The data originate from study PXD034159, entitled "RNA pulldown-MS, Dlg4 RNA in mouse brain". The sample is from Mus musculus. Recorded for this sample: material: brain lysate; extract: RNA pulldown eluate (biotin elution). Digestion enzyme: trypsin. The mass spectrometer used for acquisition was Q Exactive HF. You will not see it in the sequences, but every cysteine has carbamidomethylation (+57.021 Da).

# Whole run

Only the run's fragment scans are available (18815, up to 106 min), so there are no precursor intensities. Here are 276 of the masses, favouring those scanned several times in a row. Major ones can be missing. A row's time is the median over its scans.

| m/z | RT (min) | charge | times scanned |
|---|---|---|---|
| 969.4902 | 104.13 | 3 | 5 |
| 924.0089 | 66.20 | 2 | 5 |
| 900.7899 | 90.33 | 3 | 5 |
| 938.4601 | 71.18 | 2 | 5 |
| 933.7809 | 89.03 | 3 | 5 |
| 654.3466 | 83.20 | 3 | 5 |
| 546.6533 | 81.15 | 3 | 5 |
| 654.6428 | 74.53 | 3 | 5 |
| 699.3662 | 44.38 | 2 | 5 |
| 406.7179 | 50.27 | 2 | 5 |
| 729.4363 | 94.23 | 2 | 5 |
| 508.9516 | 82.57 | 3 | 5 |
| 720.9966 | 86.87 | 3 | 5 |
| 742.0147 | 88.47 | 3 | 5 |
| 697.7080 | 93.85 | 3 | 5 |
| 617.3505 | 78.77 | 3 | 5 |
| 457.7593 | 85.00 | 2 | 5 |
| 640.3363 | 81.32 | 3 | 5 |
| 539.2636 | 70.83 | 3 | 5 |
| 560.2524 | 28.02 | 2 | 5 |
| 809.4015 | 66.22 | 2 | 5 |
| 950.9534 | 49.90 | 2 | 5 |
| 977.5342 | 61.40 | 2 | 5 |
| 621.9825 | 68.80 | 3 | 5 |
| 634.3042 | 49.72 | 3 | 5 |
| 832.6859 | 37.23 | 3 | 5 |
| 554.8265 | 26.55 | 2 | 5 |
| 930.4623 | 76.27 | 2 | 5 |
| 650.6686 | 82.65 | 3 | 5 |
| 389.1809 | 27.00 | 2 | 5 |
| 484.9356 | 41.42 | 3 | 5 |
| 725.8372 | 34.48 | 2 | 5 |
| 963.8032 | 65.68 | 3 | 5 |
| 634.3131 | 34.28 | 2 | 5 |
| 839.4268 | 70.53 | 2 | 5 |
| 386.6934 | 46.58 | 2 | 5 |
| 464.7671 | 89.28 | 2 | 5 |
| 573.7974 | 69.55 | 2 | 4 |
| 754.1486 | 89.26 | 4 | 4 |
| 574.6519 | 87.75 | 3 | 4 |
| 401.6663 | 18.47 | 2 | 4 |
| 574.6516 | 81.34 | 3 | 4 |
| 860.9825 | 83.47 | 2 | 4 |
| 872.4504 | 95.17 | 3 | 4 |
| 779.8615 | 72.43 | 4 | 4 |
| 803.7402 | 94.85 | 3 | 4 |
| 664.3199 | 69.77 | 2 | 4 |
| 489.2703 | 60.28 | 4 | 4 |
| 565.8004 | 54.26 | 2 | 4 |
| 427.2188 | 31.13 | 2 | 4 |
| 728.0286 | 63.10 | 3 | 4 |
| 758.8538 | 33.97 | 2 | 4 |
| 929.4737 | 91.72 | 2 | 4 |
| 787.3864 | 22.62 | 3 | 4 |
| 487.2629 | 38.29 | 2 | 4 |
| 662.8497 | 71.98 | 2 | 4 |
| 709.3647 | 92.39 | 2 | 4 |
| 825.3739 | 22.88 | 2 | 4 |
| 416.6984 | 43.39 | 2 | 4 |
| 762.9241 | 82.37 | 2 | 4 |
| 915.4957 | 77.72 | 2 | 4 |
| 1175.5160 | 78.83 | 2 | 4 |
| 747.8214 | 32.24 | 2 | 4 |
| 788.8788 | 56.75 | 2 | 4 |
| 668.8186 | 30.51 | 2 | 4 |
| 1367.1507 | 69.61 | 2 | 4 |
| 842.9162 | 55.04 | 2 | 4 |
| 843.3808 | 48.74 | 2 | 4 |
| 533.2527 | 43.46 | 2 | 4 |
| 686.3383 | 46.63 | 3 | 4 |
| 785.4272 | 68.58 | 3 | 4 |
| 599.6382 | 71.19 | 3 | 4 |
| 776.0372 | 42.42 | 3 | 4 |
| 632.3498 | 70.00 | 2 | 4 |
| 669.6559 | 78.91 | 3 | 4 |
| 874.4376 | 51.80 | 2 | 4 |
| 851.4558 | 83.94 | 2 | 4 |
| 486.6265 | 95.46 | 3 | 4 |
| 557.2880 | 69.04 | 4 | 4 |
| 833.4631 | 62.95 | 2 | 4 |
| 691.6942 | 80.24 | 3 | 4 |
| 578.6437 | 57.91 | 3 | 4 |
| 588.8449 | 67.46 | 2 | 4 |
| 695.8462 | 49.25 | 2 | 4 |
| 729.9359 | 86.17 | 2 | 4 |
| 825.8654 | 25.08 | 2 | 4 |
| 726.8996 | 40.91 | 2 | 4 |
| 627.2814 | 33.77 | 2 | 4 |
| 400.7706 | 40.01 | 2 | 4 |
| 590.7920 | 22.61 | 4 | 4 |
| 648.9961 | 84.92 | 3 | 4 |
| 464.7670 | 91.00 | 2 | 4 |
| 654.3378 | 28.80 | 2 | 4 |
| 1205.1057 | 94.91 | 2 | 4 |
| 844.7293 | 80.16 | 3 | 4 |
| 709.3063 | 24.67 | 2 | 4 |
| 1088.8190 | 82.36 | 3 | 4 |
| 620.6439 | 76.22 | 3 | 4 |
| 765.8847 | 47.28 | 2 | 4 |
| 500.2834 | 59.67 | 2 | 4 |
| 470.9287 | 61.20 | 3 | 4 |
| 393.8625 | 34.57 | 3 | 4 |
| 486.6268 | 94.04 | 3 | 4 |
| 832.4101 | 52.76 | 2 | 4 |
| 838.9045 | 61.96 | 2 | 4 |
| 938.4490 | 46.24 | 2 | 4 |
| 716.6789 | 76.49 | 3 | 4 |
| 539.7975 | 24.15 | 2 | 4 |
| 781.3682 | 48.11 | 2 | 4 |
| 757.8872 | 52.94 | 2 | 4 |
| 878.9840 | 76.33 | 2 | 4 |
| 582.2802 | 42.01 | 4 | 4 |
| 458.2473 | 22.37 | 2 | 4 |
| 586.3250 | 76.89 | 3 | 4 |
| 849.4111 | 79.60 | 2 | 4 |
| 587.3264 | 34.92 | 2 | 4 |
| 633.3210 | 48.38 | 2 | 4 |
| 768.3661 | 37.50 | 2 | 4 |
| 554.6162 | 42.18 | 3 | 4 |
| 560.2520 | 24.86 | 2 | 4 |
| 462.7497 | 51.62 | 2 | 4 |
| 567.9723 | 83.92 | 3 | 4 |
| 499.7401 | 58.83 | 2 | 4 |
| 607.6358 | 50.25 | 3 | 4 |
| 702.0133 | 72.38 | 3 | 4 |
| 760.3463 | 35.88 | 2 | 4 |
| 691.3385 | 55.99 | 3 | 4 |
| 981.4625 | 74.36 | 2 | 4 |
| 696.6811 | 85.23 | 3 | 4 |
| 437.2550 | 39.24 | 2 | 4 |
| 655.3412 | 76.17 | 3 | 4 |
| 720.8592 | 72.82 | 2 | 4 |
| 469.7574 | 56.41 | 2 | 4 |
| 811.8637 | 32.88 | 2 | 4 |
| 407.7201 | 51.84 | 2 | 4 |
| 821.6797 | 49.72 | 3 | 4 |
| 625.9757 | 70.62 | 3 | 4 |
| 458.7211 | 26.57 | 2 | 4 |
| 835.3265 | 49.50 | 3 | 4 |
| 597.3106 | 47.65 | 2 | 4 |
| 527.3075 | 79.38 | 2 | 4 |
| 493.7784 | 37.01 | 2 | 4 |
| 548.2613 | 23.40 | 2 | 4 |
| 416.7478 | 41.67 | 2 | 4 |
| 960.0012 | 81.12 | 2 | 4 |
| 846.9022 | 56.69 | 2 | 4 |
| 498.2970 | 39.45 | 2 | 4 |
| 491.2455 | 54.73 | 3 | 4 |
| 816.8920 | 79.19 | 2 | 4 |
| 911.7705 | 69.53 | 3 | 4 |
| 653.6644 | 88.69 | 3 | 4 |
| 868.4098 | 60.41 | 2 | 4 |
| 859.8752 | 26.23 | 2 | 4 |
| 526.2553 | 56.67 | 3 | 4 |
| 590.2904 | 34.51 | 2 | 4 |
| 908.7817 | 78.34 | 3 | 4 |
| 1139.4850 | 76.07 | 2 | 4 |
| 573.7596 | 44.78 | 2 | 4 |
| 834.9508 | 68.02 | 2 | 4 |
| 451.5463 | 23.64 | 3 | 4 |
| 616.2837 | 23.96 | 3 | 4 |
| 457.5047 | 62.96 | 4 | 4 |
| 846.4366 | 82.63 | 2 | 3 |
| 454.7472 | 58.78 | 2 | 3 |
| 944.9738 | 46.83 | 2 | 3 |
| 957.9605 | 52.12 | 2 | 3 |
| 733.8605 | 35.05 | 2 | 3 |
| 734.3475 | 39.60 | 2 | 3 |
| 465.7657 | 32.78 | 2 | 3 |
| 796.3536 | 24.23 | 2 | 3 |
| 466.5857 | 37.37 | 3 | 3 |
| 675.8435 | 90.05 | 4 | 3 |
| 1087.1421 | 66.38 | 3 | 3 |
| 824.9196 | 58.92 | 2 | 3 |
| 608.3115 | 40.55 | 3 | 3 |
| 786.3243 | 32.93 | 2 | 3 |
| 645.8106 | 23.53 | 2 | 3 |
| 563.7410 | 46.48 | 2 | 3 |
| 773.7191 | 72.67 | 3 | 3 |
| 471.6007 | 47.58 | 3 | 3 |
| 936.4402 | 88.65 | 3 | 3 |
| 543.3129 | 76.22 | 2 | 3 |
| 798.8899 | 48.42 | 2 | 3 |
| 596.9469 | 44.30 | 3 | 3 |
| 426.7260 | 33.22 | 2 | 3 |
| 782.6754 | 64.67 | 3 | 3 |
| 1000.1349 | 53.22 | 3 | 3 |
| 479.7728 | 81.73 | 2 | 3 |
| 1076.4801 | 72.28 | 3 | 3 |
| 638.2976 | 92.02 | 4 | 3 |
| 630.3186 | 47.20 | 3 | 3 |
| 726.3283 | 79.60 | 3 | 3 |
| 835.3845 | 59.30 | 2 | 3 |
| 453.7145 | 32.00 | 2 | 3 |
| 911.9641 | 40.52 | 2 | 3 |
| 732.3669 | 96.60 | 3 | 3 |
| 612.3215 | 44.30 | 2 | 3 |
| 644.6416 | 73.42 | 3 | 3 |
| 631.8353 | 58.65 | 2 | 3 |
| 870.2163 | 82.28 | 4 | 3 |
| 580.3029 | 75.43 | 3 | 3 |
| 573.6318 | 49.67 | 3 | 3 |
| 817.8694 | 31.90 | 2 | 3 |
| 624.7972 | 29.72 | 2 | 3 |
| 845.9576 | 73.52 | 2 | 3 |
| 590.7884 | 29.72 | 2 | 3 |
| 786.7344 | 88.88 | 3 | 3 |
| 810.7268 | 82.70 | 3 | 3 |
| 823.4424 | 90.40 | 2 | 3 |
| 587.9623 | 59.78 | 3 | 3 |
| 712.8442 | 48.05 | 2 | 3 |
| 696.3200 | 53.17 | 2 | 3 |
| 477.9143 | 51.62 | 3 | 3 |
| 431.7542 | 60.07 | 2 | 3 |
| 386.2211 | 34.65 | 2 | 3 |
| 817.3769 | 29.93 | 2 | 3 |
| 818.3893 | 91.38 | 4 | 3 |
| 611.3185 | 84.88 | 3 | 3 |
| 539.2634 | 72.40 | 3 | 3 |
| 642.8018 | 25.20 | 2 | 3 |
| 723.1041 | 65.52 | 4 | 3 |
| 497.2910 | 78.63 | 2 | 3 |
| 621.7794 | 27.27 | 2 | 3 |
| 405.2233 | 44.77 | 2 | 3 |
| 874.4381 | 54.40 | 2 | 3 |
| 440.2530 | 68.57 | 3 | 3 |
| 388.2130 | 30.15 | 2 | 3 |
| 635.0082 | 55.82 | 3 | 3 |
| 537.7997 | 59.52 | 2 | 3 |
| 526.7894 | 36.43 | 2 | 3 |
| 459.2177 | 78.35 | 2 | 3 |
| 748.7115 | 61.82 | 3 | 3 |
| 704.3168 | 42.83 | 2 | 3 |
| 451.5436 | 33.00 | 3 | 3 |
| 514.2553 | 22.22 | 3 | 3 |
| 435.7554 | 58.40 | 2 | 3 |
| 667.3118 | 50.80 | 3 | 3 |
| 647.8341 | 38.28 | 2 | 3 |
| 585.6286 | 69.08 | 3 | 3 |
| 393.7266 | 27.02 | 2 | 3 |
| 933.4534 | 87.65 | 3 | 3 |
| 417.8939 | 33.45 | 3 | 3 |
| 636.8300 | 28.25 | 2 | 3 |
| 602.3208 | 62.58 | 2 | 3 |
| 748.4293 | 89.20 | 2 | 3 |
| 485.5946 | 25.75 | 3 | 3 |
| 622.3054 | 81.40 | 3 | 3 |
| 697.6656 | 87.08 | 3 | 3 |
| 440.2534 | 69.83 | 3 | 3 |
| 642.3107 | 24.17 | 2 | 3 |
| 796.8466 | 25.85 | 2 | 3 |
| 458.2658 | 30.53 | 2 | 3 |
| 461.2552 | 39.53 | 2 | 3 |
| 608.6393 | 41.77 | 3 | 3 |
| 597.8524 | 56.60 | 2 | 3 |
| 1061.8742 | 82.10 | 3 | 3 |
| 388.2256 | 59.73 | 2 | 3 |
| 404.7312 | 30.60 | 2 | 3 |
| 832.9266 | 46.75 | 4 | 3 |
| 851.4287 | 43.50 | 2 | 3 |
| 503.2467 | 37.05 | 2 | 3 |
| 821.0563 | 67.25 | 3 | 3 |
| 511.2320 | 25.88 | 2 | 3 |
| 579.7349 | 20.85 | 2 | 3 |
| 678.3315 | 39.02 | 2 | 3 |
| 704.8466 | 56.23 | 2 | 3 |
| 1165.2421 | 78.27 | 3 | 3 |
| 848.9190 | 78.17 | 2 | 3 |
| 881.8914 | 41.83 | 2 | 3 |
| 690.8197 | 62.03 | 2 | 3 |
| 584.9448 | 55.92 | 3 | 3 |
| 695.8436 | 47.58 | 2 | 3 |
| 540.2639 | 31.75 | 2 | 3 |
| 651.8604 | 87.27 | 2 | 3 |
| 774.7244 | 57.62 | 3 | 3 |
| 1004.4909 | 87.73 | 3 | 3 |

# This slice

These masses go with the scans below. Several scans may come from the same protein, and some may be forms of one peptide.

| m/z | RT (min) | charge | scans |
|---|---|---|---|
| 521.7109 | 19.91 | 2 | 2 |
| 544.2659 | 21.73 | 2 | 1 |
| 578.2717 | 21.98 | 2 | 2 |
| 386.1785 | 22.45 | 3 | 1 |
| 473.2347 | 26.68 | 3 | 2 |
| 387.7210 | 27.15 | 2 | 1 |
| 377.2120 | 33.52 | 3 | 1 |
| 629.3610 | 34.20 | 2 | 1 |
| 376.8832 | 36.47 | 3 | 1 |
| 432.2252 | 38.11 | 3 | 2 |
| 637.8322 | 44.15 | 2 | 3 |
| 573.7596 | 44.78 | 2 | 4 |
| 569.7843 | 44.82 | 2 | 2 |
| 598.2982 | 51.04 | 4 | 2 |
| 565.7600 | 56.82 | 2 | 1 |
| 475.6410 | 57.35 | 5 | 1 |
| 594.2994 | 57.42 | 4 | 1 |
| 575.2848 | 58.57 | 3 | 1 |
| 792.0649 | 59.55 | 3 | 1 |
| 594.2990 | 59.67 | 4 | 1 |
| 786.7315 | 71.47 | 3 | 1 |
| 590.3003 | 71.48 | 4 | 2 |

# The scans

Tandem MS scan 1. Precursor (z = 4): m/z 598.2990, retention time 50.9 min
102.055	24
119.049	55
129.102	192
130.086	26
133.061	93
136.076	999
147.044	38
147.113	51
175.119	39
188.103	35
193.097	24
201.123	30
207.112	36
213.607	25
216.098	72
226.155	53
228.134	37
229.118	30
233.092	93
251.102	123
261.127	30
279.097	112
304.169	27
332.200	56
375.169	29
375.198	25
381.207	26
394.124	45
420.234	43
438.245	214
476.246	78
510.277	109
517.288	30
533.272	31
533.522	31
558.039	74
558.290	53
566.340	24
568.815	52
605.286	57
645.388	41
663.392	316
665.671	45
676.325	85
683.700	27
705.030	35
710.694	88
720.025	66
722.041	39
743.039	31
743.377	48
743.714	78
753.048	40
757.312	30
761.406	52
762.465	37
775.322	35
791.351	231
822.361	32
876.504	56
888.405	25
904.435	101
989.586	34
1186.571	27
Labelled peaks: 147.113 y1 +K; 438.245 y4 +PGH; 566.340 y5 +K; 663.392 y6 +P; 332.200 y6²⁺; 762.465 y7 +V; 876.504 y8 +N; 989.586 y9 +L; 568.815 y10²⁺ +M[Oxidation]; 743.039 y19³⁺; 279.097 b2 +YD; 394.124 b3 +D; 129.102 y1-H2O; 130.086 y1-NH3; 420.234 y4-H2O; 251.102 a2; 201.123 int(DL-CO); 226.155 int(PK); 228.134 int(LN); 229.118 int(DL); 261.127 int(LM[Oxidation]); 375.169 int(M[Oxidation]LN); 517.288 int(PKPGH); 102.055 imm(E); 136.076 imm(Y); 743.377 y19³⁺ M+1; 743.714 y19³⁺ M+2
Suggested sequence: YDDLKEEM[Oxidation]TLM[Oxidation]LNVPKPGHK 0.99
Protein: Unconventional myosin-Va (Myo5a, Q99104)

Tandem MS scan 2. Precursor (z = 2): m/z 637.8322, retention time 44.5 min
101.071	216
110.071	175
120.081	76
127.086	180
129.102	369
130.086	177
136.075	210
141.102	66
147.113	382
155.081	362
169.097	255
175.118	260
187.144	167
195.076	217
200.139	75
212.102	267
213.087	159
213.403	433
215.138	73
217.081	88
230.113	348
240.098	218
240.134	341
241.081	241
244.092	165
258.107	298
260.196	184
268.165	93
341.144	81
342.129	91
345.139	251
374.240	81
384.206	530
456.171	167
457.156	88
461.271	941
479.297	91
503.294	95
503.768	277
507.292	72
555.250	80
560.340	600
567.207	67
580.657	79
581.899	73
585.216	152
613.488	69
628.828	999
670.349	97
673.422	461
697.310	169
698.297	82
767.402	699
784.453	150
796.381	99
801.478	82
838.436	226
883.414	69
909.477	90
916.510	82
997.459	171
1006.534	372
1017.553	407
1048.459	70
Labelled peaks: 147.113 y1 +K; 260.196 y2 +L; 374.240 y3 +N; 461.271 y4 +S; 560.340 y5 +V; 673.422 y6 +L; 801.478 y7 +Q; 916.510 y8 +D; 1017.553 y9 +T; 258.107 b2 +QE; 129.102 y1-H2O; 130.086 y1-NH3; 784.453 y7-NH3; 240.098 b2-H2O; 241.081 b2-NH3; 341.144 b3-H2O; 342.129 b3-NH3; 456.171 b4-H2O; 457.156 b4-NH3; 585.216 b5-NH3; 697.310 b6-H2O; 698.297 b6-NH3; 796.381 b7-H2O; 883.414 b8-H2O; 997.459 b9-H2O; 101.071 a1; 230.113 a2; 628.828 prec-H2O²⁺; 217.081 int(TD); 244.092 int(DQ); 345.139 int(TDQ)
Suggested sequence: QETDQLVSNLK 0.99
Protein: Unconventional myosin-Va (Myo5a, Q99104)
Probable co-eluting peptide: GPLPAAPPTAPER (2+), giving 155.081 b2; 175.118 y1; 268.165 b3; 507.292 b6; 670.349 y6; 767.402 y7; 838.436 y8; 909.477 y9; 1006.534 y10

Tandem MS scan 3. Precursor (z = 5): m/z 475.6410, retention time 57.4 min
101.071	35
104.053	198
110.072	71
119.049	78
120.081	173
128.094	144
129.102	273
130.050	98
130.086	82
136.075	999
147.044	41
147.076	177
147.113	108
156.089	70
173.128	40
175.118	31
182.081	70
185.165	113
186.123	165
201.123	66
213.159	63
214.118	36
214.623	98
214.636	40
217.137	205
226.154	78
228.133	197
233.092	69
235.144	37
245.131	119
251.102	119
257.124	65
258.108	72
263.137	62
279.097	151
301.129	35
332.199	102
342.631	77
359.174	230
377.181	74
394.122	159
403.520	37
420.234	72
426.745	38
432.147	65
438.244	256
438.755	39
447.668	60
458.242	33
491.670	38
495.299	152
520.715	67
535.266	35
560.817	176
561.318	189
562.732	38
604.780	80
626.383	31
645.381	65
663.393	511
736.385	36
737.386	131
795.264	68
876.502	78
Against scan 1, this peptide measures about 16.00 Da lighter. Recurring here: that scan's b2, b3, y1, y4, y6, y6²⁺ and y8. Shifted by that mass, divided by the ion's charge: that scan's y10²⁺ to 560.817.
Labelled peaks: 147.113 y1 +K; 438.244 y4 +PGH; 663.393 y6 +PK; 332.199 y6²⁺; 876.502 y8 +NV; 438.755 y8²⁺; 495.299 y9²⁺ +L; 560.817 y10²⁺ +M; 279.097 b2 +YD; 394.122 b3 +D; 520.715 b8²⁺; 129.102 y1-H2O; 130.086 y1-NH3; 420.234 y4-H2O; 251.102 a2; 186.123 int(NV-CO); 214.118 int(NV); 217.137 int(LM-CO); 226.154 int(PK); 228.133 int(LN); 245.131 int(LM); 359.174 int(MLN); 458.242 int(MLNV); 104.053 imm(M); 110.072 imm(H); 136.075 imm(Y); 561.318 y10²⁺ M+1
Suggested sequence: YDDLKEEM[Oxidation]TLMLNVPKPGHK 0.90
Protein: Unconventional myosin-Va (Myo5a, Q99104)

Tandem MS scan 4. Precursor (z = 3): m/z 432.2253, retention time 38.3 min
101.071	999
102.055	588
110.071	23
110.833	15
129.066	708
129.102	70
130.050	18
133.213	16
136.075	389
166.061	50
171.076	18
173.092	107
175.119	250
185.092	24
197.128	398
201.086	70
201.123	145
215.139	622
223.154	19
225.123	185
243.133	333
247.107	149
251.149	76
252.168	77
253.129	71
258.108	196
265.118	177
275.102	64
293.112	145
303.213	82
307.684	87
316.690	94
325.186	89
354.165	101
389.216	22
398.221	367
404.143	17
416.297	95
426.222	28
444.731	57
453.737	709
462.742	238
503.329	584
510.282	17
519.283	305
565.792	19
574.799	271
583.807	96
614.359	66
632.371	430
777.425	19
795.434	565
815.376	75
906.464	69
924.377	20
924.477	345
Labelled peaks: 175.119 y1 +R; 303.213 y2 +K; 416.297 y3 +L; 503.329 y4 +S; 252.168 y4²⁺; 632.371 y5 +E; 316.690 y5²⁺; 795.434 y6 +Y; 398.221 y6²⁺; 924.477 y7 +E; 462.742 y7²⁺; 519.283 y8²⁺ +L; 583.807 y9²⁺ +E; 129.066 b2 +GA; 258.108 b3 +E; 614.359 y5-H2O; 307.684 y5-H2O²⁺; 777.425 y6-H2O; 389.216 y6-H2O²⁺; 906.464 y7-H2O; 453.737 y7-H2O²⁺; 510.282 y8-H2O²⁺; 574.799 y9-H2O²⁺; 101.071 a2; 426.222 prec-H2O³⁺; 173.092 int(AE-CO); 201.086 int(AE); 201.123 int(SL); 215.139 int(EL-CO); 225.123 int(EL-H2O); 243.133 int(EL); 265.118 int(EY-CO); 275.102 int(EY-H2O); 293.112 int(EY); 102.055 imm(E); 136.075 imm(Y)
Suggested sequence: GAELEYESLKR 0.99
Protein: Unconventional myosin-Va (Myo5a, Q99104)

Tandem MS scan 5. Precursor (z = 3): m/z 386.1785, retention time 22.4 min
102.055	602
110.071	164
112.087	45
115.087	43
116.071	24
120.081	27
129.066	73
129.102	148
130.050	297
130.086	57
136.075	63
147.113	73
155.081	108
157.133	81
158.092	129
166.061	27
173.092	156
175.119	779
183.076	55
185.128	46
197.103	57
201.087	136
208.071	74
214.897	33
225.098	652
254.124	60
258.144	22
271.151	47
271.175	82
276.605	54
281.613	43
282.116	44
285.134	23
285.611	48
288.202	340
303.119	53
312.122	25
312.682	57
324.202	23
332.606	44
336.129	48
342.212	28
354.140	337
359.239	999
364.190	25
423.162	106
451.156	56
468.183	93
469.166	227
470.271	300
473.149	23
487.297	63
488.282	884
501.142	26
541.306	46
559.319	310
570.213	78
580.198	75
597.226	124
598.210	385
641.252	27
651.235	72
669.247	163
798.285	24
Labelled peaks: 175.119 y1 +R; 288.202 y2 +L; 359.239 y3 +A; 488.282 y4 +E; 559.319 y5 +A; 225.098 b2 +SH; 354.140 b3 +E; 469.166 b4 +N[Deamidated]; 598.210 b5 +E; 669.247 b6 +A; 798.285 b7 +E; 158.092 y1-NH3; 271.175 y2-NH3; 342.212 y3-NH3; 470.271 y4-H2O; 541.306 y5-H2O; 336.129 b3-H2O; 451.156 b4-H2O; 580.198 b5-H2O; 651.235 b6-H2O; 197.103 a2; 570.213 a5; 641.252 a6; 157.133 int(AL-CO); 173.092 int(EA-CO); 183.076 int(EA-H2O); 185.128 int(AL); 201.087 int(EA); 102.055 imm(E); 110.071 imm(H); 112.087 imm(R-NH3)
Suggested sequence: SHEN[Deamidated]EAEALR 0.98
Protein: Unconventional myosin-Va (Myo5a, Q99104)

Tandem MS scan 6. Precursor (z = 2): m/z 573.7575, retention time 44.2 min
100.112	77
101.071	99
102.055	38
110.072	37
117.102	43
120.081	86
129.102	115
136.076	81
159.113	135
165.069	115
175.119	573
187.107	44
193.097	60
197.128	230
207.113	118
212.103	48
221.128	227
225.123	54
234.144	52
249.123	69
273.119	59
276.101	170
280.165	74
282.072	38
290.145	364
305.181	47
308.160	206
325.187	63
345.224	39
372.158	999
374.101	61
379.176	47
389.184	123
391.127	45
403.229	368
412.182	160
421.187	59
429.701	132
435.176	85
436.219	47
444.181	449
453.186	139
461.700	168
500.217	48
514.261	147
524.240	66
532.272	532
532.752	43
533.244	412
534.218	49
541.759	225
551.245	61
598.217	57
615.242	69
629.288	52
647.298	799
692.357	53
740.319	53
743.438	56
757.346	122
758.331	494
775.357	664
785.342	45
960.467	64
Labelled peaks: 175.119 y1 +R; 290.145 y2 +D; 403.229 y3 +L; 532.272 y4 +E; 647.298 y5 +D; 775.357 y6 +Q; 461.700 y7²⁺ +M[Oxidation]; 225.123 b2 +[Gln->pyro-Glu]-QL; 372.158 b3 +M[Oxidation]; 500.217 b4 +Q; 615.242 b5 +D; 273.119 y2-NH3; 514.261 y4-H2O; 629.288 y5-H2O; 757.346 y6-H2O; 758.331 y6-NH3; 379.176 y6-H2O²⁺; 429.701 y7-CH4SO²⁺; 453.186 y7-NH3²⁺; 207.113 b2-H2O; 308.160 b3-CH4SO; 436.219 b4-CH4SO; 551.245 b5-CH4SO; 598.217 b5-NH3; 197.128 a2; 541.759 prec-CH4SO²⁺; 276.101 int(M[Oxidation]Q); 389.184 int(LM[Oxidation]Q); 391.127 int(M[Oxidation]QD); 101.071 imm(Q); 102.055 imm(E)
Suggested sequence: [Gln->pyro-Glu]-QLM[Oxidation]QDELDR 0.99
Protein: Unconventional myosin-Va (Myo5a, Q99104)

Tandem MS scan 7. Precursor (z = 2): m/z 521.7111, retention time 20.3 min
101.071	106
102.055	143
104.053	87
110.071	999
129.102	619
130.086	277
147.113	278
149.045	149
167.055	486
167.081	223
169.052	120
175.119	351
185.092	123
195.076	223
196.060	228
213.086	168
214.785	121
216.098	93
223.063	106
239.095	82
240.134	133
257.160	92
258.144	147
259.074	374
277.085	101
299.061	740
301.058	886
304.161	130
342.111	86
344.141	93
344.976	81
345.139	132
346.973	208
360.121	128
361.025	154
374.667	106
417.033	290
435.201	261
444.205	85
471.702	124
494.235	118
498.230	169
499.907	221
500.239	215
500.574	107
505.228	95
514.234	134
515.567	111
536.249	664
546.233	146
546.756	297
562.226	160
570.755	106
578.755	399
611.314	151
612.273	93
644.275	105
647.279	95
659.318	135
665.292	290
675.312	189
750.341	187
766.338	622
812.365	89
Labelled peaks: 175.119 y1 +R; 304.161 y2 +E; 435.201 y3 +M; 536.249 y4 +T; 665.292 y5 +E; 766.338 y6 +T; 277.085 b2 +EM[Oxidation]; 647.279 y5-H2O; 374.667 y6-H2O²⁺; 213.086 b2-CH4SO; 259.074 b2-H2O; 360.121 b3-H2O; 102.055 a1; 104.053 imm(M)
Suggested sequence: EM[Oxidation]TETMER 0.99
Protein: Unconventional myosin-Va (Myo5a, Q99104)
Probable co-eluting peptide: RM[Oxidation]EELHSQEMQK (3+), giving 147.113 y1; 562.226 b4; 675.312 b5; 750.341 y6; 812.365 b6

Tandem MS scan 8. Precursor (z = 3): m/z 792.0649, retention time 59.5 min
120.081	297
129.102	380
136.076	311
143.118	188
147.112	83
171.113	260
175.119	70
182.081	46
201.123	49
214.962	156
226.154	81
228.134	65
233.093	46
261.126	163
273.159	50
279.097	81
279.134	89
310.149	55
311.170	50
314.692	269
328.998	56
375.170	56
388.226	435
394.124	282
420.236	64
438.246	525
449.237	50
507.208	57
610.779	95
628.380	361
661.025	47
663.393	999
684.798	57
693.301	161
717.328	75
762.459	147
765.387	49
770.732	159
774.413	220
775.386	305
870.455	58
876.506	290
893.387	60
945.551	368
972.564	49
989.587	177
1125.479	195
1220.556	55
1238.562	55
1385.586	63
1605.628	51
Same neutral mass as scan 3, in a different charge state, but 2 min later. A modification may sit on another residue here, which would move the fragments between the two sites. Recurring here: that scan's b2, b3, y1, y4, y6 and y8.
Labelled peaks: 147.112 y1 +K; 438.246 y4 +PGH; 663.393 y6 +PK; 762.459 y7 +V; 876.506 y8 +N; 989.587 y9 +L; 661.025 y17³⁺; 279.097 b2 +YD; 394.124 b3 +D; 507.208 b4 +L; 893.387 b7 +KEE; 1125.479 b9 +MT; 1238.562 b10 +L; 1385.586 b11 +M[Oxidation]; 693.301 b11²⁺; 129.102 y1-H2O; 420.236 y4-H2O; 972.564 y9-NH3; 1220.556 b10-H2O; 610.779 b10-H2O²⁺; 770.732 prec-CH4SO³⁺; 226.154 int(PK); 228.134 int(LN); 261.126 int(LM[Oxidation]); 311.170 int(NVP); 375.170 int(M[Oxidation]LN); 136.076 imm(Y)
Suggested sequence: YDDLKEEMTLM[Oxidation]LNVPKPGHK 0.98
Protein: Unconventional myosin-Va (Myo5a, Q99104)

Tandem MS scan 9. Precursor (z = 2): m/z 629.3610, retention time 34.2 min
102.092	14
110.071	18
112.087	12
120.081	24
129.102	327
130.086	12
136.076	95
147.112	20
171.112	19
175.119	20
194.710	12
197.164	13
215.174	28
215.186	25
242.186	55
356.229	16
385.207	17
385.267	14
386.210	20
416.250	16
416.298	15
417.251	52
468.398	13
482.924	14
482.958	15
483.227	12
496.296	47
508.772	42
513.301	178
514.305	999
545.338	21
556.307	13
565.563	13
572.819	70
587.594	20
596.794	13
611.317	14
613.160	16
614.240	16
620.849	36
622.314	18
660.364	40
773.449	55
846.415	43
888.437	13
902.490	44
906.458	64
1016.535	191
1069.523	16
Labelled peaks: 147.112 y1 +K; 416.298 y3 +LR; 545.338 y4 +E; 660.364 y5 +N[Deamidated]; 773.449 y6 +L; 902.490 y7 +E; 1016.535 y8 +N; 508.772 y8²⁺; 572.819 y9²⁺ +K; 242.186 b2 +LK; 356.229 b3 +N; 556.307 b9²⁺; 129.102 y1-H2O; 130.086 y1-NH3; 620.849 prec-NH3²⁺; 112.087 imm(R-NH3)
Suggested sequence: LKNELN[Deamidated]ELRK 0.99
Protein: Unconventional myosin-Va (Myo5a, Q99104)

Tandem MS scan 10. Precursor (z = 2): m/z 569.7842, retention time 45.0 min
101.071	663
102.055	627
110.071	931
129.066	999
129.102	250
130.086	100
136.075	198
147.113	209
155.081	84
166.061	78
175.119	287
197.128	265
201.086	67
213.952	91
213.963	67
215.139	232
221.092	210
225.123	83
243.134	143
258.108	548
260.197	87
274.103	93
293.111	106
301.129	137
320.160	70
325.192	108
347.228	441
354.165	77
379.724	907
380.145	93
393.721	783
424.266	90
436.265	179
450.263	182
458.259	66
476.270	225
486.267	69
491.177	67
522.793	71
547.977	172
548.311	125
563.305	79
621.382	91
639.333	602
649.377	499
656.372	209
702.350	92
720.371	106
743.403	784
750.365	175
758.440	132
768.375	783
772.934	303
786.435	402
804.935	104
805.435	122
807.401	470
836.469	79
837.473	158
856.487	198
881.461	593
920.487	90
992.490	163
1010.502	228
Against scan 4, this peptide measures about 156.10 Da lighter. Recurring here: scan 4's b2 and b3. Shifted by that mass: that scan's y2 to 147.113 (y1 here), y3 to 260.197 (y2 here), y4 to 347.228 (y3 here), y5 to 476.270 (y4 here), y6 to 639.333 (y5 here).
Labelled peaks: 147.113 y1 +K; 260.197 y2 +L; 347.228 y3 +S; 476.270 y4 +E; 639.333 y5 +Y; 768.375 y6 +E; 881.461 y7 +L; 1010.502 y8 +E; 129.066 b2 +GA; 258.108 b3 +E; 129.102 y1-H2O; 130.086 y1-NH3; 458.259 y4-H2O; 750.365 y6-H2O; 992.490 y8-H2O; 101.071 a2; 380.145 int(YES); 102.055 imm(E); 136.075 imm(Y)
Suggested sequence: GAELEYESLK 0.99
Protein: Unconventional myosin-Va (Myo5a, Q99104)

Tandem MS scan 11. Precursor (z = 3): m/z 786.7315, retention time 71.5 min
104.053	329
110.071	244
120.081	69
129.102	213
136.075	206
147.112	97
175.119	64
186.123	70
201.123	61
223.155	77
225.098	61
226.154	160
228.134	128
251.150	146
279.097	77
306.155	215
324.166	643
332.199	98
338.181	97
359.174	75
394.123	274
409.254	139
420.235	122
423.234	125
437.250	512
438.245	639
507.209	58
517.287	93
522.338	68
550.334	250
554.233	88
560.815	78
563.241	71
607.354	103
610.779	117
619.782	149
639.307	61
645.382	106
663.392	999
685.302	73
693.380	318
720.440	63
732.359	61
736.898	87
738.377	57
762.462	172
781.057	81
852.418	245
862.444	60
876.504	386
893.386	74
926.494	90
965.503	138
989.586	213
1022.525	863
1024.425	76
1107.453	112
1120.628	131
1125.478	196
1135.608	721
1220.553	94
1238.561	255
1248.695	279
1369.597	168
Against scan 3, the neutral mass is about 16.00 Da lighter. The peaks in common include that scan's b2, b3, y1, y4, y6, y6²⁺, y8 and y10²⁺.
Labelled peaks: 147.112 y1 +K; 438.245 y4 +PGH; 663.392 y6 +PK; 332.199 y6²⁺; 762.462 y7 +V; 876.504 y8 +N; 989.586 y9 +L; 1120.628 y10 +M; 560.815 y10²⁺; 862.444 y15²⁺; 926.494 y16²⁺ +K; 279.097 b2 +YD; 394.123 b3 +D; 507.209 b4 +L; 893.386 b7 +KEE; 1024.425 b8 +M; 1125.478 b9 +T; 563.241 b9²⁺; 1238.561 b10 +L; 619.782 b10²⁺; 1369.597 b11 +M; 685.302 b11²⁺; 129.102 y1-H2O; 324.166 y3-NH3; 420.235 y4-H2O; 554.233 b9-H2O²⁺; 1220.553 b10-H2O; 610.779 b10-H2O²⁺; 781.057 prec-NH3³⁺; 226.154 int(PK); 228.134 int(LN); 359.174 int(MLN); 517.287 int(PKPGH); 104.053 imm(M); 110.071 imm(H); 136.075 imm(Y)
Suggested sequence: YDDLKEEMTLMLNVPKPGHK 0.99
Protein: Unconventional myosin-Va (Myo5a, Q99104)
Probable co-eluting peptide: VSHLLGINVTDFTR (2+), giving 175.119 y1; 423.234 y3; 437.250 b4; 550.334 b5; 607.354 b6; 639.307 y5; 720.440 b7; 738.377 y6; 852.418 y7; 965.503 y8; 1022.525 y9; 1135.608 y10; 1248.695 y11

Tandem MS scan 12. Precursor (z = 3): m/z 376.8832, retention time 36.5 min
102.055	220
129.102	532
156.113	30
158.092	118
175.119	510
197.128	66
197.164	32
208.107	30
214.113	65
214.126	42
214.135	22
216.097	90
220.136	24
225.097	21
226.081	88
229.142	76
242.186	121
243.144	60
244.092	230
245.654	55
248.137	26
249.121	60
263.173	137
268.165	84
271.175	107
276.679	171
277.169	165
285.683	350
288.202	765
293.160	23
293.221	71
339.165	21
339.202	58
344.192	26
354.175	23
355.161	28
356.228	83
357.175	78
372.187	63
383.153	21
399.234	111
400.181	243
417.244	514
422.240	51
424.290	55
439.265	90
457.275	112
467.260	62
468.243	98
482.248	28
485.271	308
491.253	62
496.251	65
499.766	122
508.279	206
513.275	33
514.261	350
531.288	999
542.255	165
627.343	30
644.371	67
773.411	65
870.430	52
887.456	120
Relative to scan 9, the neutral mass is about 129.08 Da lighter. Recurring here: that scan's b2 and b3. Shifted by that mass, divided by the ion's charge: that scan's y5 to 531.288 (y4 here), y6 to 644.371 (y5 here), y7 to 773.411 (y6 here), y8 to 887.456 (y7 here), y9²⁺ to 508.279 (y8²⁺ here).
Labelled peaks: 175.119 y1 +R; 288.202 y2 +L; 417.244 y3 +E; 531.288 y4 +N; 644.371 y5 +L; 773.411 y6 +E; 887.456 y7 +N; 508.279 y8²⁺ +K; 242.186 b2 +LK; 356.228 b3 +N; 485.271 b4 +E; 158.092 y1-NH3; 271.175 y2-NH3; 399.234 y3-H2O; 513.275 y4-H2O; 514.261 y4-NH3; 627.343 y5-NH3; 870.430 y7-NH3; 499.766 y8-NH3²⁺; 339.202 b3-NH3; 467.260 b4-H2O; 468.243 b4-NH3; 457.275 a4; 216.097 int(NE-CO); 226.081 int(NE-H2O); 243.144 int(KN); 244.092 int(NE); 339.165 int(NEL-H2O); 354.175 int(KNE-H2O); 357.175 int(NEL); 372.187 int(KNE); 102.055 imm(E)
Suggested sequence: LKNELNELR 0.99
Protein: Unconventional myosin-Va (Myo5a, Q99104)

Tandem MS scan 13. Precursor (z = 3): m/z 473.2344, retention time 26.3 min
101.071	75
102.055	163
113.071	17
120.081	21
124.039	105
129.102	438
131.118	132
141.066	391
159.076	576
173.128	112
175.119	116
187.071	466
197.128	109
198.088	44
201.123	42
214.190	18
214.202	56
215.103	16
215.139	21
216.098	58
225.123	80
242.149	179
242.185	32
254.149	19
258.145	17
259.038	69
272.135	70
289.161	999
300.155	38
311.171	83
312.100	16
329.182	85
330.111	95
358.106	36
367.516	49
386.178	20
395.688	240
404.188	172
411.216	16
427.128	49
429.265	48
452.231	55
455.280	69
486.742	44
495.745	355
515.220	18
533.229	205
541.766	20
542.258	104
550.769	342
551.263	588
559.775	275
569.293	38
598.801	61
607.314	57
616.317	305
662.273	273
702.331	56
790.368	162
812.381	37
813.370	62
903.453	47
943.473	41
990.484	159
Labelled peaks: 175.119 y1 +R; 289.161 y2 +N; 404.188 y3 +N[Deamidated]; 533.229 y4 +E; 662.273 y5 +E; 790.368 y6 +K; 395.688 y6²⁺; 903.453 y7 +L; 452.231 y7²⁺; 990.484 y8 +S; 495.745 y8²⁺; 559.775 y9²⁺ +Q; 616.317 y10²⁺ +I; 411.216 y10³⁺; 187.071 b2 +GE; 300.155 b3 +I; 272.135 y2-NH3; 386.178 y3-H2O; 515.220 y4-H2O; 486.742 y8-H2O²⁺; 550.769 y9-H2O²⁺; 551.263 y9-NH3²⁺; 607.314 y10-H2O²⁺; 159.076 a2; 173.128 int(SL-CO); 198.088 int(QS-H2O); 201.123 int(SL); 214.190 int(LK-CO); 216.098 int(QS); 242.149 int(IQ); 242.185 int(LK); 258.145 int(KE); 311.171 int(IQS-H2O); 329.182 int(IQS); 101.071 imm(Q); 102.055 imm(E)
Suggested sequence: GEIQSLKEEN[Deamidated]NR 0.99
Protein: Unconventional myosin-Va (Myo5a, Q99104)

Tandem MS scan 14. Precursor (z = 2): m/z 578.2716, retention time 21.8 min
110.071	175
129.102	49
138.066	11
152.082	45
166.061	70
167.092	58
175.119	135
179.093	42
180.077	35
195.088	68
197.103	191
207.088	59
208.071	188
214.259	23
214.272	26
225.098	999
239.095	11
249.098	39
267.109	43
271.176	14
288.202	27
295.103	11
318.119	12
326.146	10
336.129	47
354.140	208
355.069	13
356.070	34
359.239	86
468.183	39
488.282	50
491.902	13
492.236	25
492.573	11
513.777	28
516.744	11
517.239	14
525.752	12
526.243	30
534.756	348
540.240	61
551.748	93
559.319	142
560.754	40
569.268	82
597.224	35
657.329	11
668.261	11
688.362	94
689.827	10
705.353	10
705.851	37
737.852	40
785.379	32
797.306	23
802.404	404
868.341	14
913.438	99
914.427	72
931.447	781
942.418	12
Compared with scan 5, the neutral mass is about 0.99 Da lighter. The peaks in common include that scan's b2, b3, y1, y2, y3, y4 and y5. Shifted by that mass: scan 5's b4 to 468.183, b5 to 597.224, b6 to 668.261, b7 to 797.306.
Labelled peaks: 175.119 y1 +R; 288.202 y2 +L; 359.239 y3 +A; 488.282 y4 +E; 559.319 y5 +A; 688.362 y6 +E; 802.404 y7 +N; 931.447 y8 +E; 534.756 y9²⁺ +H; 225.098 b2 +SH; 354.140 b3 +E; 468.183 b4 +N; 597.224 b5 +E; 668.261 b6 +A; 797.306 b7 +E; 868.341 b8 +A; 271.176 y2-NH3; 785.379 y7-NH3; 913.438 y8-H2O; 914.427 y8-NH3; 525.752 y9-H2O²⁺; 526.243 y9-NH3²⁺; 207.088 b2-H2O; 336.129 b3-H2O; 197.103 a2; 326.146 a3; 569.268 prec-H2O²⁺; 249.098 int(HE-H2O); 267.109 int(HE); 110.071 imm(H)
Suggested sequence: SHENEAEALR 0.99
Protein: Unconventional myosin-Va (Myo5a, Q99104)

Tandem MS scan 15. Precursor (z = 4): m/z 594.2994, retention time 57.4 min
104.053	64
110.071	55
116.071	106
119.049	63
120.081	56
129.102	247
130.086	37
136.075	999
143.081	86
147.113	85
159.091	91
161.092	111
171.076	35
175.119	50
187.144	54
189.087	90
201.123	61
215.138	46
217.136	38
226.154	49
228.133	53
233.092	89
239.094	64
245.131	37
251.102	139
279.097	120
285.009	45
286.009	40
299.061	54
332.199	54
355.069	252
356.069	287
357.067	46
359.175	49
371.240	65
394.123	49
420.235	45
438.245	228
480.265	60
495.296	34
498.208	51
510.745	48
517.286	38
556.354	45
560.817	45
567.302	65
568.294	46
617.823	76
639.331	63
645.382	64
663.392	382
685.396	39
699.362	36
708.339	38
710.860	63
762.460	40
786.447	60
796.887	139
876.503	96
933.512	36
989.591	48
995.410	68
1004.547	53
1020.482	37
The same neutral mass as scan 3, at another charge and at about the same time. Shared peaks include that scan's b3, y1, y4, y6, y6²⁺, y8, y9²⁺ and y10²⁺.
Labelled peaks: 147.113 y1 +K; 438.245 y4 +PGH; 663.392 y6 +PK; 332.199 y6²⁺; 762.460 y7 +V; 876.503 y8 +N; 989.591 y9 +L; 495.296 y9²⁺; 560.817 y10²⁺ +M; 699.362 y18³⁺; 279.097 b2 +YD; 394.123 b3 +D; 129.102 y1-H2O; 130.086 y1-NH3; 420.235 y4-H2O; 251.102 a2; 187.144 int(TL-CO); 215.138 int(TL); 217.136 int(LM-CO); 226.154 int(PK); 228.133 int(LN); 245.131 int(LM); 359.175 int(MLN); 517.286 int(PKPGH); 104.053 imm(M); 110.071 imm(H); 136.075 imm(Y)
Suggested sequence: YDDLKEEM[Oxidation]TLMLNVPKPGHK 0.80; YDDLKEEMTLM[Oxidation]LNVPKPGHK 0.05
Protein: Unconventional myosin-Va (Myo5a, Q99104)

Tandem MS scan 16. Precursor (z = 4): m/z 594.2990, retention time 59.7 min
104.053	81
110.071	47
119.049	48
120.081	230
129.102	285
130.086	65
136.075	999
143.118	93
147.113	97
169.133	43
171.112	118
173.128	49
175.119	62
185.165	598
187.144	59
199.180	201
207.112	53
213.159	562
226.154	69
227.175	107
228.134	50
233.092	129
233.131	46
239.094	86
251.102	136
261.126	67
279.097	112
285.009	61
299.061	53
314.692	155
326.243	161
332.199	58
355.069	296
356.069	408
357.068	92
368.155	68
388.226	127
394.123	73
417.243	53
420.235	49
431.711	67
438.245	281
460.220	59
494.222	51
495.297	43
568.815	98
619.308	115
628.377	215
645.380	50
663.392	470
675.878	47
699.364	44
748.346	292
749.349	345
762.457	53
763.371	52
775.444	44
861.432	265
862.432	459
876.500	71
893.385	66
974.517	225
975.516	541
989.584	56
The same neutral mass as scan 3, at another charge, but 2 min later. A modification may sit on another residue here, which would move the fragments between the two sites. Recurring here: scan 3's b2, b3, y1, y4, y6, y6²⁺, y8 and y9²⁺.
Labelled peaks: 147.113 y1 +K; 438.245 y4 +PGH; 663.392 y6 +PK; 332.199 y6²⁺; 762.457 y7 +V; 876.500 y8 +N; 989.584 y9 +L; 495.297 y9²⁺; 568.815 y10²⁺ +M[Oxidation]; 417.243 y11³⁺ +L; 675.878 y12²⁺ +T; 699.364 y18³⁺; 279.097 b2 +YD; 394.123 b3 +D; 893.385 b7; 129.102 y1-H2O; 130.086 y1-NH3; 420.235 y4-H2O; 861.432 y15-H2O²⁺; 251.102 a2; 104.053 imm(M); 110.071 imm(H); 136.075 imm(Y)
Suggested sequence: YDDLKEEMTLM[Oxidation]LNVPKPGHK 0.98
Protein: Unconventional myosin-Va (Myo5a, Q99104)

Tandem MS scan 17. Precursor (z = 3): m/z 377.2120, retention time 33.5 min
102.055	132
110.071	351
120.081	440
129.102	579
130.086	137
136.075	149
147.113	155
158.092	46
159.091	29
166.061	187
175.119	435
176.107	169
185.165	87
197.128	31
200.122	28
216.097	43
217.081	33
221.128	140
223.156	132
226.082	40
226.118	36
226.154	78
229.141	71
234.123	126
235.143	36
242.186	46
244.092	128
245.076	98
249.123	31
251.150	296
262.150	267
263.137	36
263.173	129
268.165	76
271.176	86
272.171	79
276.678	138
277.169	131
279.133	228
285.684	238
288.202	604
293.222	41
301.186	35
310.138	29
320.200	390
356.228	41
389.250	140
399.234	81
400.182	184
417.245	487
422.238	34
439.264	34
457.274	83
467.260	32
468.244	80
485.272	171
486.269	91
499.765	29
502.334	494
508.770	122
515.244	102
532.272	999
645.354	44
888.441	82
Compared with scan 12, the neutral mass is about 0.99 Da heavier. The peaks in common include scan 12's b2, b3, b4, y1, y2 and y3. Shifted by that mass, divided by the ion's charge: that scan's y4 to 532.272, y5 to 645.354, y7 to 888.441, y8²⁺ to 508.770.
Labelled peaks: 175.119 y1 +R; 288.202 y2 +L; 417.245 y3 +E; 532.272 y4 +N[Deamidated]; 645.354 y5 +L; 888.441 y7 +NE; 508.770 y8²⁺ +K; 242.186 b2 +LK; 356.228 b3 +N; 485.272 b4 +E; 158.092 y1-NH3; 271.176 y2-NH3; 399.234 y3-H2O; 200.122 y3-H2O²⁺; 515.244 y4-NH3; 499.765 y8-H2O²⁺; 467.260 b4-H2O; 468.244 b4-NH3; 457.274 a4; 102.055 imm(E)
Suggested sequence: LKNELN[Deamidated]ELR 0.99
Protein: Unconventional myosin-Va (Myo5a, Q99104)

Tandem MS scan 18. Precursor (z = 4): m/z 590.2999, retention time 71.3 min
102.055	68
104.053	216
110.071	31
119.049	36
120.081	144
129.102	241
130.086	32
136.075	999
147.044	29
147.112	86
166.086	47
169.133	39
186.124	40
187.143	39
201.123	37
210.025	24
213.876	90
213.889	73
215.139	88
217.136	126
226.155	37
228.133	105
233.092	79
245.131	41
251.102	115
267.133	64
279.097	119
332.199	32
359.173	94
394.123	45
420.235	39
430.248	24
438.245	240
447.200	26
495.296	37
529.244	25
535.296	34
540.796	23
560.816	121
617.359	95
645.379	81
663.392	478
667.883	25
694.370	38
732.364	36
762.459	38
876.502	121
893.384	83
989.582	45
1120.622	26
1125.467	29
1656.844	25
Same neutral mass as scan 11, at another charge and at about the same time. Recurring here: that scan's y4, y6, y6²⁺, y7, y8, y9, y10 and y10²⁺.
Labelled peaks: 147.112 y1 +K; 438.245 y4 +PGH; 663.392 y6 +PK; 332.199 y6²⁺; 762.459 y7 +V; 876.502 y8 +N; 989.582 y9 +L; 495.296 y9²⁺; 1120.622 y10 +M; 560.816 y10²⁺; 617.359 y11²⁺ +L; 667.883 y12²⁺ +T; 279.097 b2 +YD; 394.123 b3 +D; 893.384 b7; 447.200 b7²⁺; 1125.467 b9 +MT; 129.102 y1-H2O; 130.086 y1-NH3; 420.235 y4-H2O; 251.102 a2; 187.143 int(TL-CO); 215.139 int(TL); 217.136 int(LM-CO); 226.155 int(PK); 228.133 int(LN); 245.131 int(LM); 359.173 int(MLN); 102.055 imm(E); 104.053 imm(M); 110.071 imm(H); 136.075 imm(Y)
Suggested sequence: YDDLKEEMTLMLNVPKPGHK 0.99
Protein: Unconventional myosin-Va (Myo5a, Q99104)

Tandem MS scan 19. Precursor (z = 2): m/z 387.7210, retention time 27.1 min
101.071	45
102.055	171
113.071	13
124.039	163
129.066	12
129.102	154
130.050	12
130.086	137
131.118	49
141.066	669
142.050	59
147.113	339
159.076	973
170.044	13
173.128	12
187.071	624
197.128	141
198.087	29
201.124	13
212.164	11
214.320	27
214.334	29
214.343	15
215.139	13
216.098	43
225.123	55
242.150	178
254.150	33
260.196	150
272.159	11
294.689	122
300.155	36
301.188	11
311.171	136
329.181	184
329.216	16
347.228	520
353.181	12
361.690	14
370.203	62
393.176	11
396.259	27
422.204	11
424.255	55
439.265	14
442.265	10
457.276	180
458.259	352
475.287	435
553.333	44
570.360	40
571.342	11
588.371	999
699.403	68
Relative to scan 13, this peptide measures about 643.25 Da lighter. Shared peaks include scan 13's b2 and b3. Moved by the same mass, divided by the ion's charge: that scan's y6 to 147.113 (y1 here), y7 to 260.196 (y2 here), y8 to 347.228 (y3 here), y10²⁺ to 294.689 (y5²⁺ here).
Labelled peaks: 147.113 y1 +K; 260.196 y2 +L; 347.228 y3 +S; 475.287 y4 +Q; 588.371 y5 +I; 294.689 y5²⁺; 187.071 b2 +GE; 300.155 b3 +I; 129.102 y1-H2O; 130.086 y1-NH3; 329.216 y3-H2O; 457.276 y4-H2O; 458.259 y4-NH3; 570.360 y5-H2O; 571.342 y5-NH3; 699.403 y6-H2O; 159.076 a2; 272.159 a3; 173.128 int(SL-CO); 198.087 int(QS-H2O); 201.124 int(SL); 216.098 int(QS); 242.150 int(IQ); 311.171 int(IQS-H2O); 329.181 int(IQS); 442.265 int(IQSL); 101.071 imm(Q); 102.055 imm(E)
Suggested sequence: GEIQSLK 0.99
Protein: Unconventional myosin-Va (Myo5a, Q99104)

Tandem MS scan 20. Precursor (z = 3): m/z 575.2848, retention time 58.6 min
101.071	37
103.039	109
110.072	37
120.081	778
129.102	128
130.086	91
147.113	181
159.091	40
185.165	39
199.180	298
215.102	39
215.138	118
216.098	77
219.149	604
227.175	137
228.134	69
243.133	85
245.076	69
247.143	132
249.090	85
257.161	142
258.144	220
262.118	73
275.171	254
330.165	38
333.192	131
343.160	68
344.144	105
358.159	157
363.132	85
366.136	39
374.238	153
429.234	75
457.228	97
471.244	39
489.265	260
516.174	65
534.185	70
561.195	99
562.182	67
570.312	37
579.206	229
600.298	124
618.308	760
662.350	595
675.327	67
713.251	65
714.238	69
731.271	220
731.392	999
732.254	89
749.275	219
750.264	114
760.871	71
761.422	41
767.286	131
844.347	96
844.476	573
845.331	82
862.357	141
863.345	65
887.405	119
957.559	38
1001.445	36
Labelled peaks: 147.113 y1 +K; 275.171 y2 +Q; 374.238 y3 +V; 489.265 y4 +D; 618.308 y5 +E; 731.392 y6 +L; 844.476 y7 +L; 957.559 y8 +I; 216.098 b2 +NT; 363.132 b3 +M[Oxidation]; 579.206 b5 +TD; 767.286 b7 +ST; 129.102 y1-H2O; 130.086 y1-NH3; 257.161 y2-H2O; 258.144 y2-NH3; 600.298 y5-H2O; 561.195 b5-H2O; 562.182 b5-NH3; 749.275 b7-H2O; 750.264 b7-NH3; 862.357 b8-H2O; 863.345 b8-NH3; 199.180 int(IL-CO); 215.102 int(DV); 215.138 int(TI); 227.175 int(IL); 228.134 int(VQ); 243.133 int(LE); 245.076 int(ED); 249.090 int(TM[Oxidation]); 343.160 int(DVQ); 344.144 int(EDV); 358.159 int(LED); 457.228 int(LEDV); 471.244 int(LLED); 101.071 imm(Q)
Suggested sequence: NTM[Oxidation]TDSTILLEDVQK 0.99
Protein: Unconventional myosin-Va (Myo5a, Q99104)

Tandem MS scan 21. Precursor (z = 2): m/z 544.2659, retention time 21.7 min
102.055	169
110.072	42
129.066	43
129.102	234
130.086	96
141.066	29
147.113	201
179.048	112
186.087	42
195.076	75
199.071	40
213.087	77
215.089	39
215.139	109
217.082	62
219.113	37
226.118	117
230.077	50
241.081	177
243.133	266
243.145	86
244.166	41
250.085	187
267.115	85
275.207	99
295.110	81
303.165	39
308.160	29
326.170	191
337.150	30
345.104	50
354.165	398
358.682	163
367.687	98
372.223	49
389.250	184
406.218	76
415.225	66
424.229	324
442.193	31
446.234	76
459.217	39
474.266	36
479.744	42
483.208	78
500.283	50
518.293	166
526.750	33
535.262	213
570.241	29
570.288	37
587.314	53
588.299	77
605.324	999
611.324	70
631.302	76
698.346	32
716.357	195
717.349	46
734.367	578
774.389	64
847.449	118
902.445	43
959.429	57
Labelled peaks: 147.113 y1 +K; 275.207 y2 +K; 389.250 y3 +N; 518.293 y4 +E; 605.324 y5 +S; 303.165 y5²⁺; 734.367 y6 +E; 367.687 y6²⁺; 847.449 y7 +L; 424.229 y7²⁺; 241.081 b2 +[Gln->pyro-Glu]-QE; 354.165 b3 +L; 483.208 b4 +E; 570.241 b5 +S; 129.102 y1-H2O; 130.086 y1-NH3; 372.223 y3-NH3; 500.283 y4-H2O; 587.314 y5-H2O; 588.299 y5-NH3; 716.357 y6-H2O; 358.682 y6-H2O²⁺; 415.225 y7-H2O²⁺; 479.744 y8-H2O²⁺; 213.087 a2; 326.170 a3; 535.262 prec-H2O²⁺; 199.071 int(ES-H2O); 215.139 int(EL-CO); 217.082 int(ES); 243.133 int(EL); 243.145 int(NK); 459.217 int(SENK); 102.055 imm(E)
Suggested sequence: [Gln->pyro-Glu]-QELESENKK 0.99
Protein: Unconventional myosin-Va (Myo5a, Q99104) (or a close relative)

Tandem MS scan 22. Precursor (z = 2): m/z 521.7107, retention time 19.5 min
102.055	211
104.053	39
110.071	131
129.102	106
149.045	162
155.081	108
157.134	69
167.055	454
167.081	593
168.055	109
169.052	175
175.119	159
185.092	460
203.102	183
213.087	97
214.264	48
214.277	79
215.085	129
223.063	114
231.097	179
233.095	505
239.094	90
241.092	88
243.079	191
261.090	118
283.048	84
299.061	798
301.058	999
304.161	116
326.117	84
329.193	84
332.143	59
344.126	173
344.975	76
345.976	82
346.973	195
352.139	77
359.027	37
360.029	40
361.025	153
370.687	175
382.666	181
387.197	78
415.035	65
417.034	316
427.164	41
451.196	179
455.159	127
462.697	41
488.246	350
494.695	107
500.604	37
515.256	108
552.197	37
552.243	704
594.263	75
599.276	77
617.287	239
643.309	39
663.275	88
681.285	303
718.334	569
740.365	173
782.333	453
Labelled peaks: 175.119 y1 +R; 304.161 y2 +E; 451.196 y3 +M[Oxidation]; 552.243 y4 +T; 681.285 y5 +E; 782.333 y6 +T; 261.090 b2 +EM; 387.197 y3-CH4SO; 488.246 y4-CH4SO; 617.287 y5-CH4SO; 663.275 y5-H2O; 332.143 y5-H2O²⁺; 718.334 y6-CH4SO; 382.666 y6-H2O²⁺; 243.079 b2-H2O; 344.126 b3-H2O; 102.055 a1; 233.095 a2; 104.053 imm(M)
Suggested sequence: EMTETM[Oxidation]ER 0.99
Protein: Unconventional myosin-Va (Myo5a, Q99104)

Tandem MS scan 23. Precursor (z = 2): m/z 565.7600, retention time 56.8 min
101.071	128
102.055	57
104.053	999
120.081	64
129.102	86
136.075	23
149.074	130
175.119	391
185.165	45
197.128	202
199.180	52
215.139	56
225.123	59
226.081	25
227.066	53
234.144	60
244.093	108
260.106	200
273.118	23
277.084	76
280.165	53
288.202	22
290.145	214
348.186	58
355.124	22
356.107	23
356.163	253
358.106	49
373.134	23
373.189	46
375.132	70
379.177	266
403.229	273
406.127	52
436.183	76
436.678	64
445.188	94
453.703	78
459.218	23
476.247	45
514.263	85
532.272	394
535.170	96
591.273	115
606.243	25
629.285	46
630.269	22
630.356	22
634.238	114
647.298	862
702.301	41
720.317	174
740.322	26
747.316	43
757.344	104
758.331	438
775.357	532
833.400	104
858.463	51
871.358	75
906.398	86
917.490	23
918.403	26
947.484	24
Compared with scan 6, this peptide measures about 16.00 Da lighter. The peaks in common include scan 6's b2, y1, y2, y3, y4, y5 and y6. Shifted by that mass, divided by the ion's charge: scan 6's b3 to 356.163, y7²⁺ to 453.703.
Labelled peaks: 175.119 y1 +R; 290.145 y2 +D; 403.229 y3 +L; 532.272 y4 +E; 647.298 y5 +D; 775.357 y6 +Q; 906.398 y7 +M; 453.703 y7²⁺; 225.123 b2 +[Gln->pyro-Glu]-QL; 356.163 b3 +M; 273.118 y2-NH3; 514.263 y4-H2O; 629.285 y5-H2O; 630.269 y5-NH3; 757.344 y6-H2O; 758.331 y6-NH3; 379.177 y6-H2O²⁺; 445.188 y7-NH3²⁺; 197.128 a2; 244.093 int(QD); 260.106 int(MQ); 355.124 int(QDE-H2O); 373.134 int(QDE); 373.189 int(LMQ); 375.132 int(MQD); 101.071 imm(Q); 102.055 imm(E); 104.053 imm(M)
Suggested sequence: [Gln->pyro-Glu]-QLMQDELDR 0.99
Protein: Unconventional myosin-Va (Myo5a, Q99104)
Probable co-eluting peptide: M[Oxidation]EEEVLLLEDQNSK (3+), giving 234.144 y2; 277.084 b2; 348.186 y3; 406.127 b3; 476.247 y4; 535.170 b4; 591.273 y5; 634.238 b5; 720.317 y6; 833.400 y7

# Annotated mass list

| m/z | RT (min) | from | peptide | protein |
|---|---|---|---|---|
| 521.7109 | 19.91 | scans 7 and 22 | EMTETM[Oxidation]ER | Myo5a |
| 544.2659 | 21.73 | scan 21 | [Gln->pyro-Glu]-QELESENKK | Myo5a (or a close relative) |
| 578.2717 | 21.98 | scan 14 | SHENEAEALR | Myo5a |
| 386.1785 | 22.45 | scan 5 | SHEN[Deamidated]EAEALR | Myo5a |
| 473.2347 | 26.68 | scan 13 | GEIQSLKEEN[Deamidated]NR | Myo5a |
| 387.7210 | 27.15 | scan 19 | GEIQSLK | Myo5a |
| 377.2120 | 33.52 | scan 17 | LKNELN[Deamidated]ELR | Myo5a |
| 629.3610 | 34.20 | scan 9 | LKNELN[Deamidated]ELRK | Myo5a |
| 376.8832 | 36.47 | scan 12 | LKNELNELR | Myo5a |
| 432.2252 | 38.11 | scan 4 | GAELEYESLKR | Myo5a |
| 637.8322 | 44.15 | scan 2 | QETDQLVSNLK | Myo5a |
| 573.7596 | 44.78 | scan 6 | [Gln->pyro-Glu]-QLM[Oxidation]QDELDR | Myo5a |
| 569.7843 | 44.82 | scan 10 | GAELEYESLK | Myo5a |
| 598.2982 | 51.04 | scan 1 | YDDLKEEM[Oxidation]TLM[Oxidation]LNVPKPGHK | Myo5a |
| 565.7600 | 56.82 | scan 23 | [Gln->pyro-Glu]-QLMQDELDR | Myo5a |
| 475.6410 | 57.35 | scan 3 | YDDLKEEM[Oxidation]TLMLNVPKPGHK | Myo5a |
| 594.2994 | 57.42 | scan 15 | YDDLKEEM[Oxidation]TLMLNVPKPGHK (site uncertain) | Myo5a |
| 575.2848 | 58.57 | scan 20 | NTM[Oxidation]TDSTILLEDVQK | Myo5a |
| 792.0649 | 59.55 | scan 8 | YDDLKEEMTLM[Oxidation]LNVPKPGHK | Myo5a |
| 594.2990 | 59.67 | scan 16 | YDDLKEEMTLM[Oxidation]LNVPKPGHK | Myo5a |
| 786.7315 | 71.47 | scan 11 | YDDLKEEMTLMLNVPKPGHK | Myo5a |
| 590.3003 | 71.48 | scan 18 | YDDLKEEMTLMLNVPKPGHK | Myo5a |

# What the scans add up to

- Scans 1, 2, 3, 4, 5, 6, 7, 8, 9, 10, 11, 12, 13, 14, 15, 16, 17, 18, 19, 20, 21, 22 and 23: 13 peptides of Unconventional myosin-Va (Myo5a, Q99104). These scans cover residues 1018-1028, 1051-1058, 1092-1111, 1170-1178, 1198-1227, 1287-1301 and 1332-1353 of its 1853 residues. 1 of the peptides could also come from a close relative.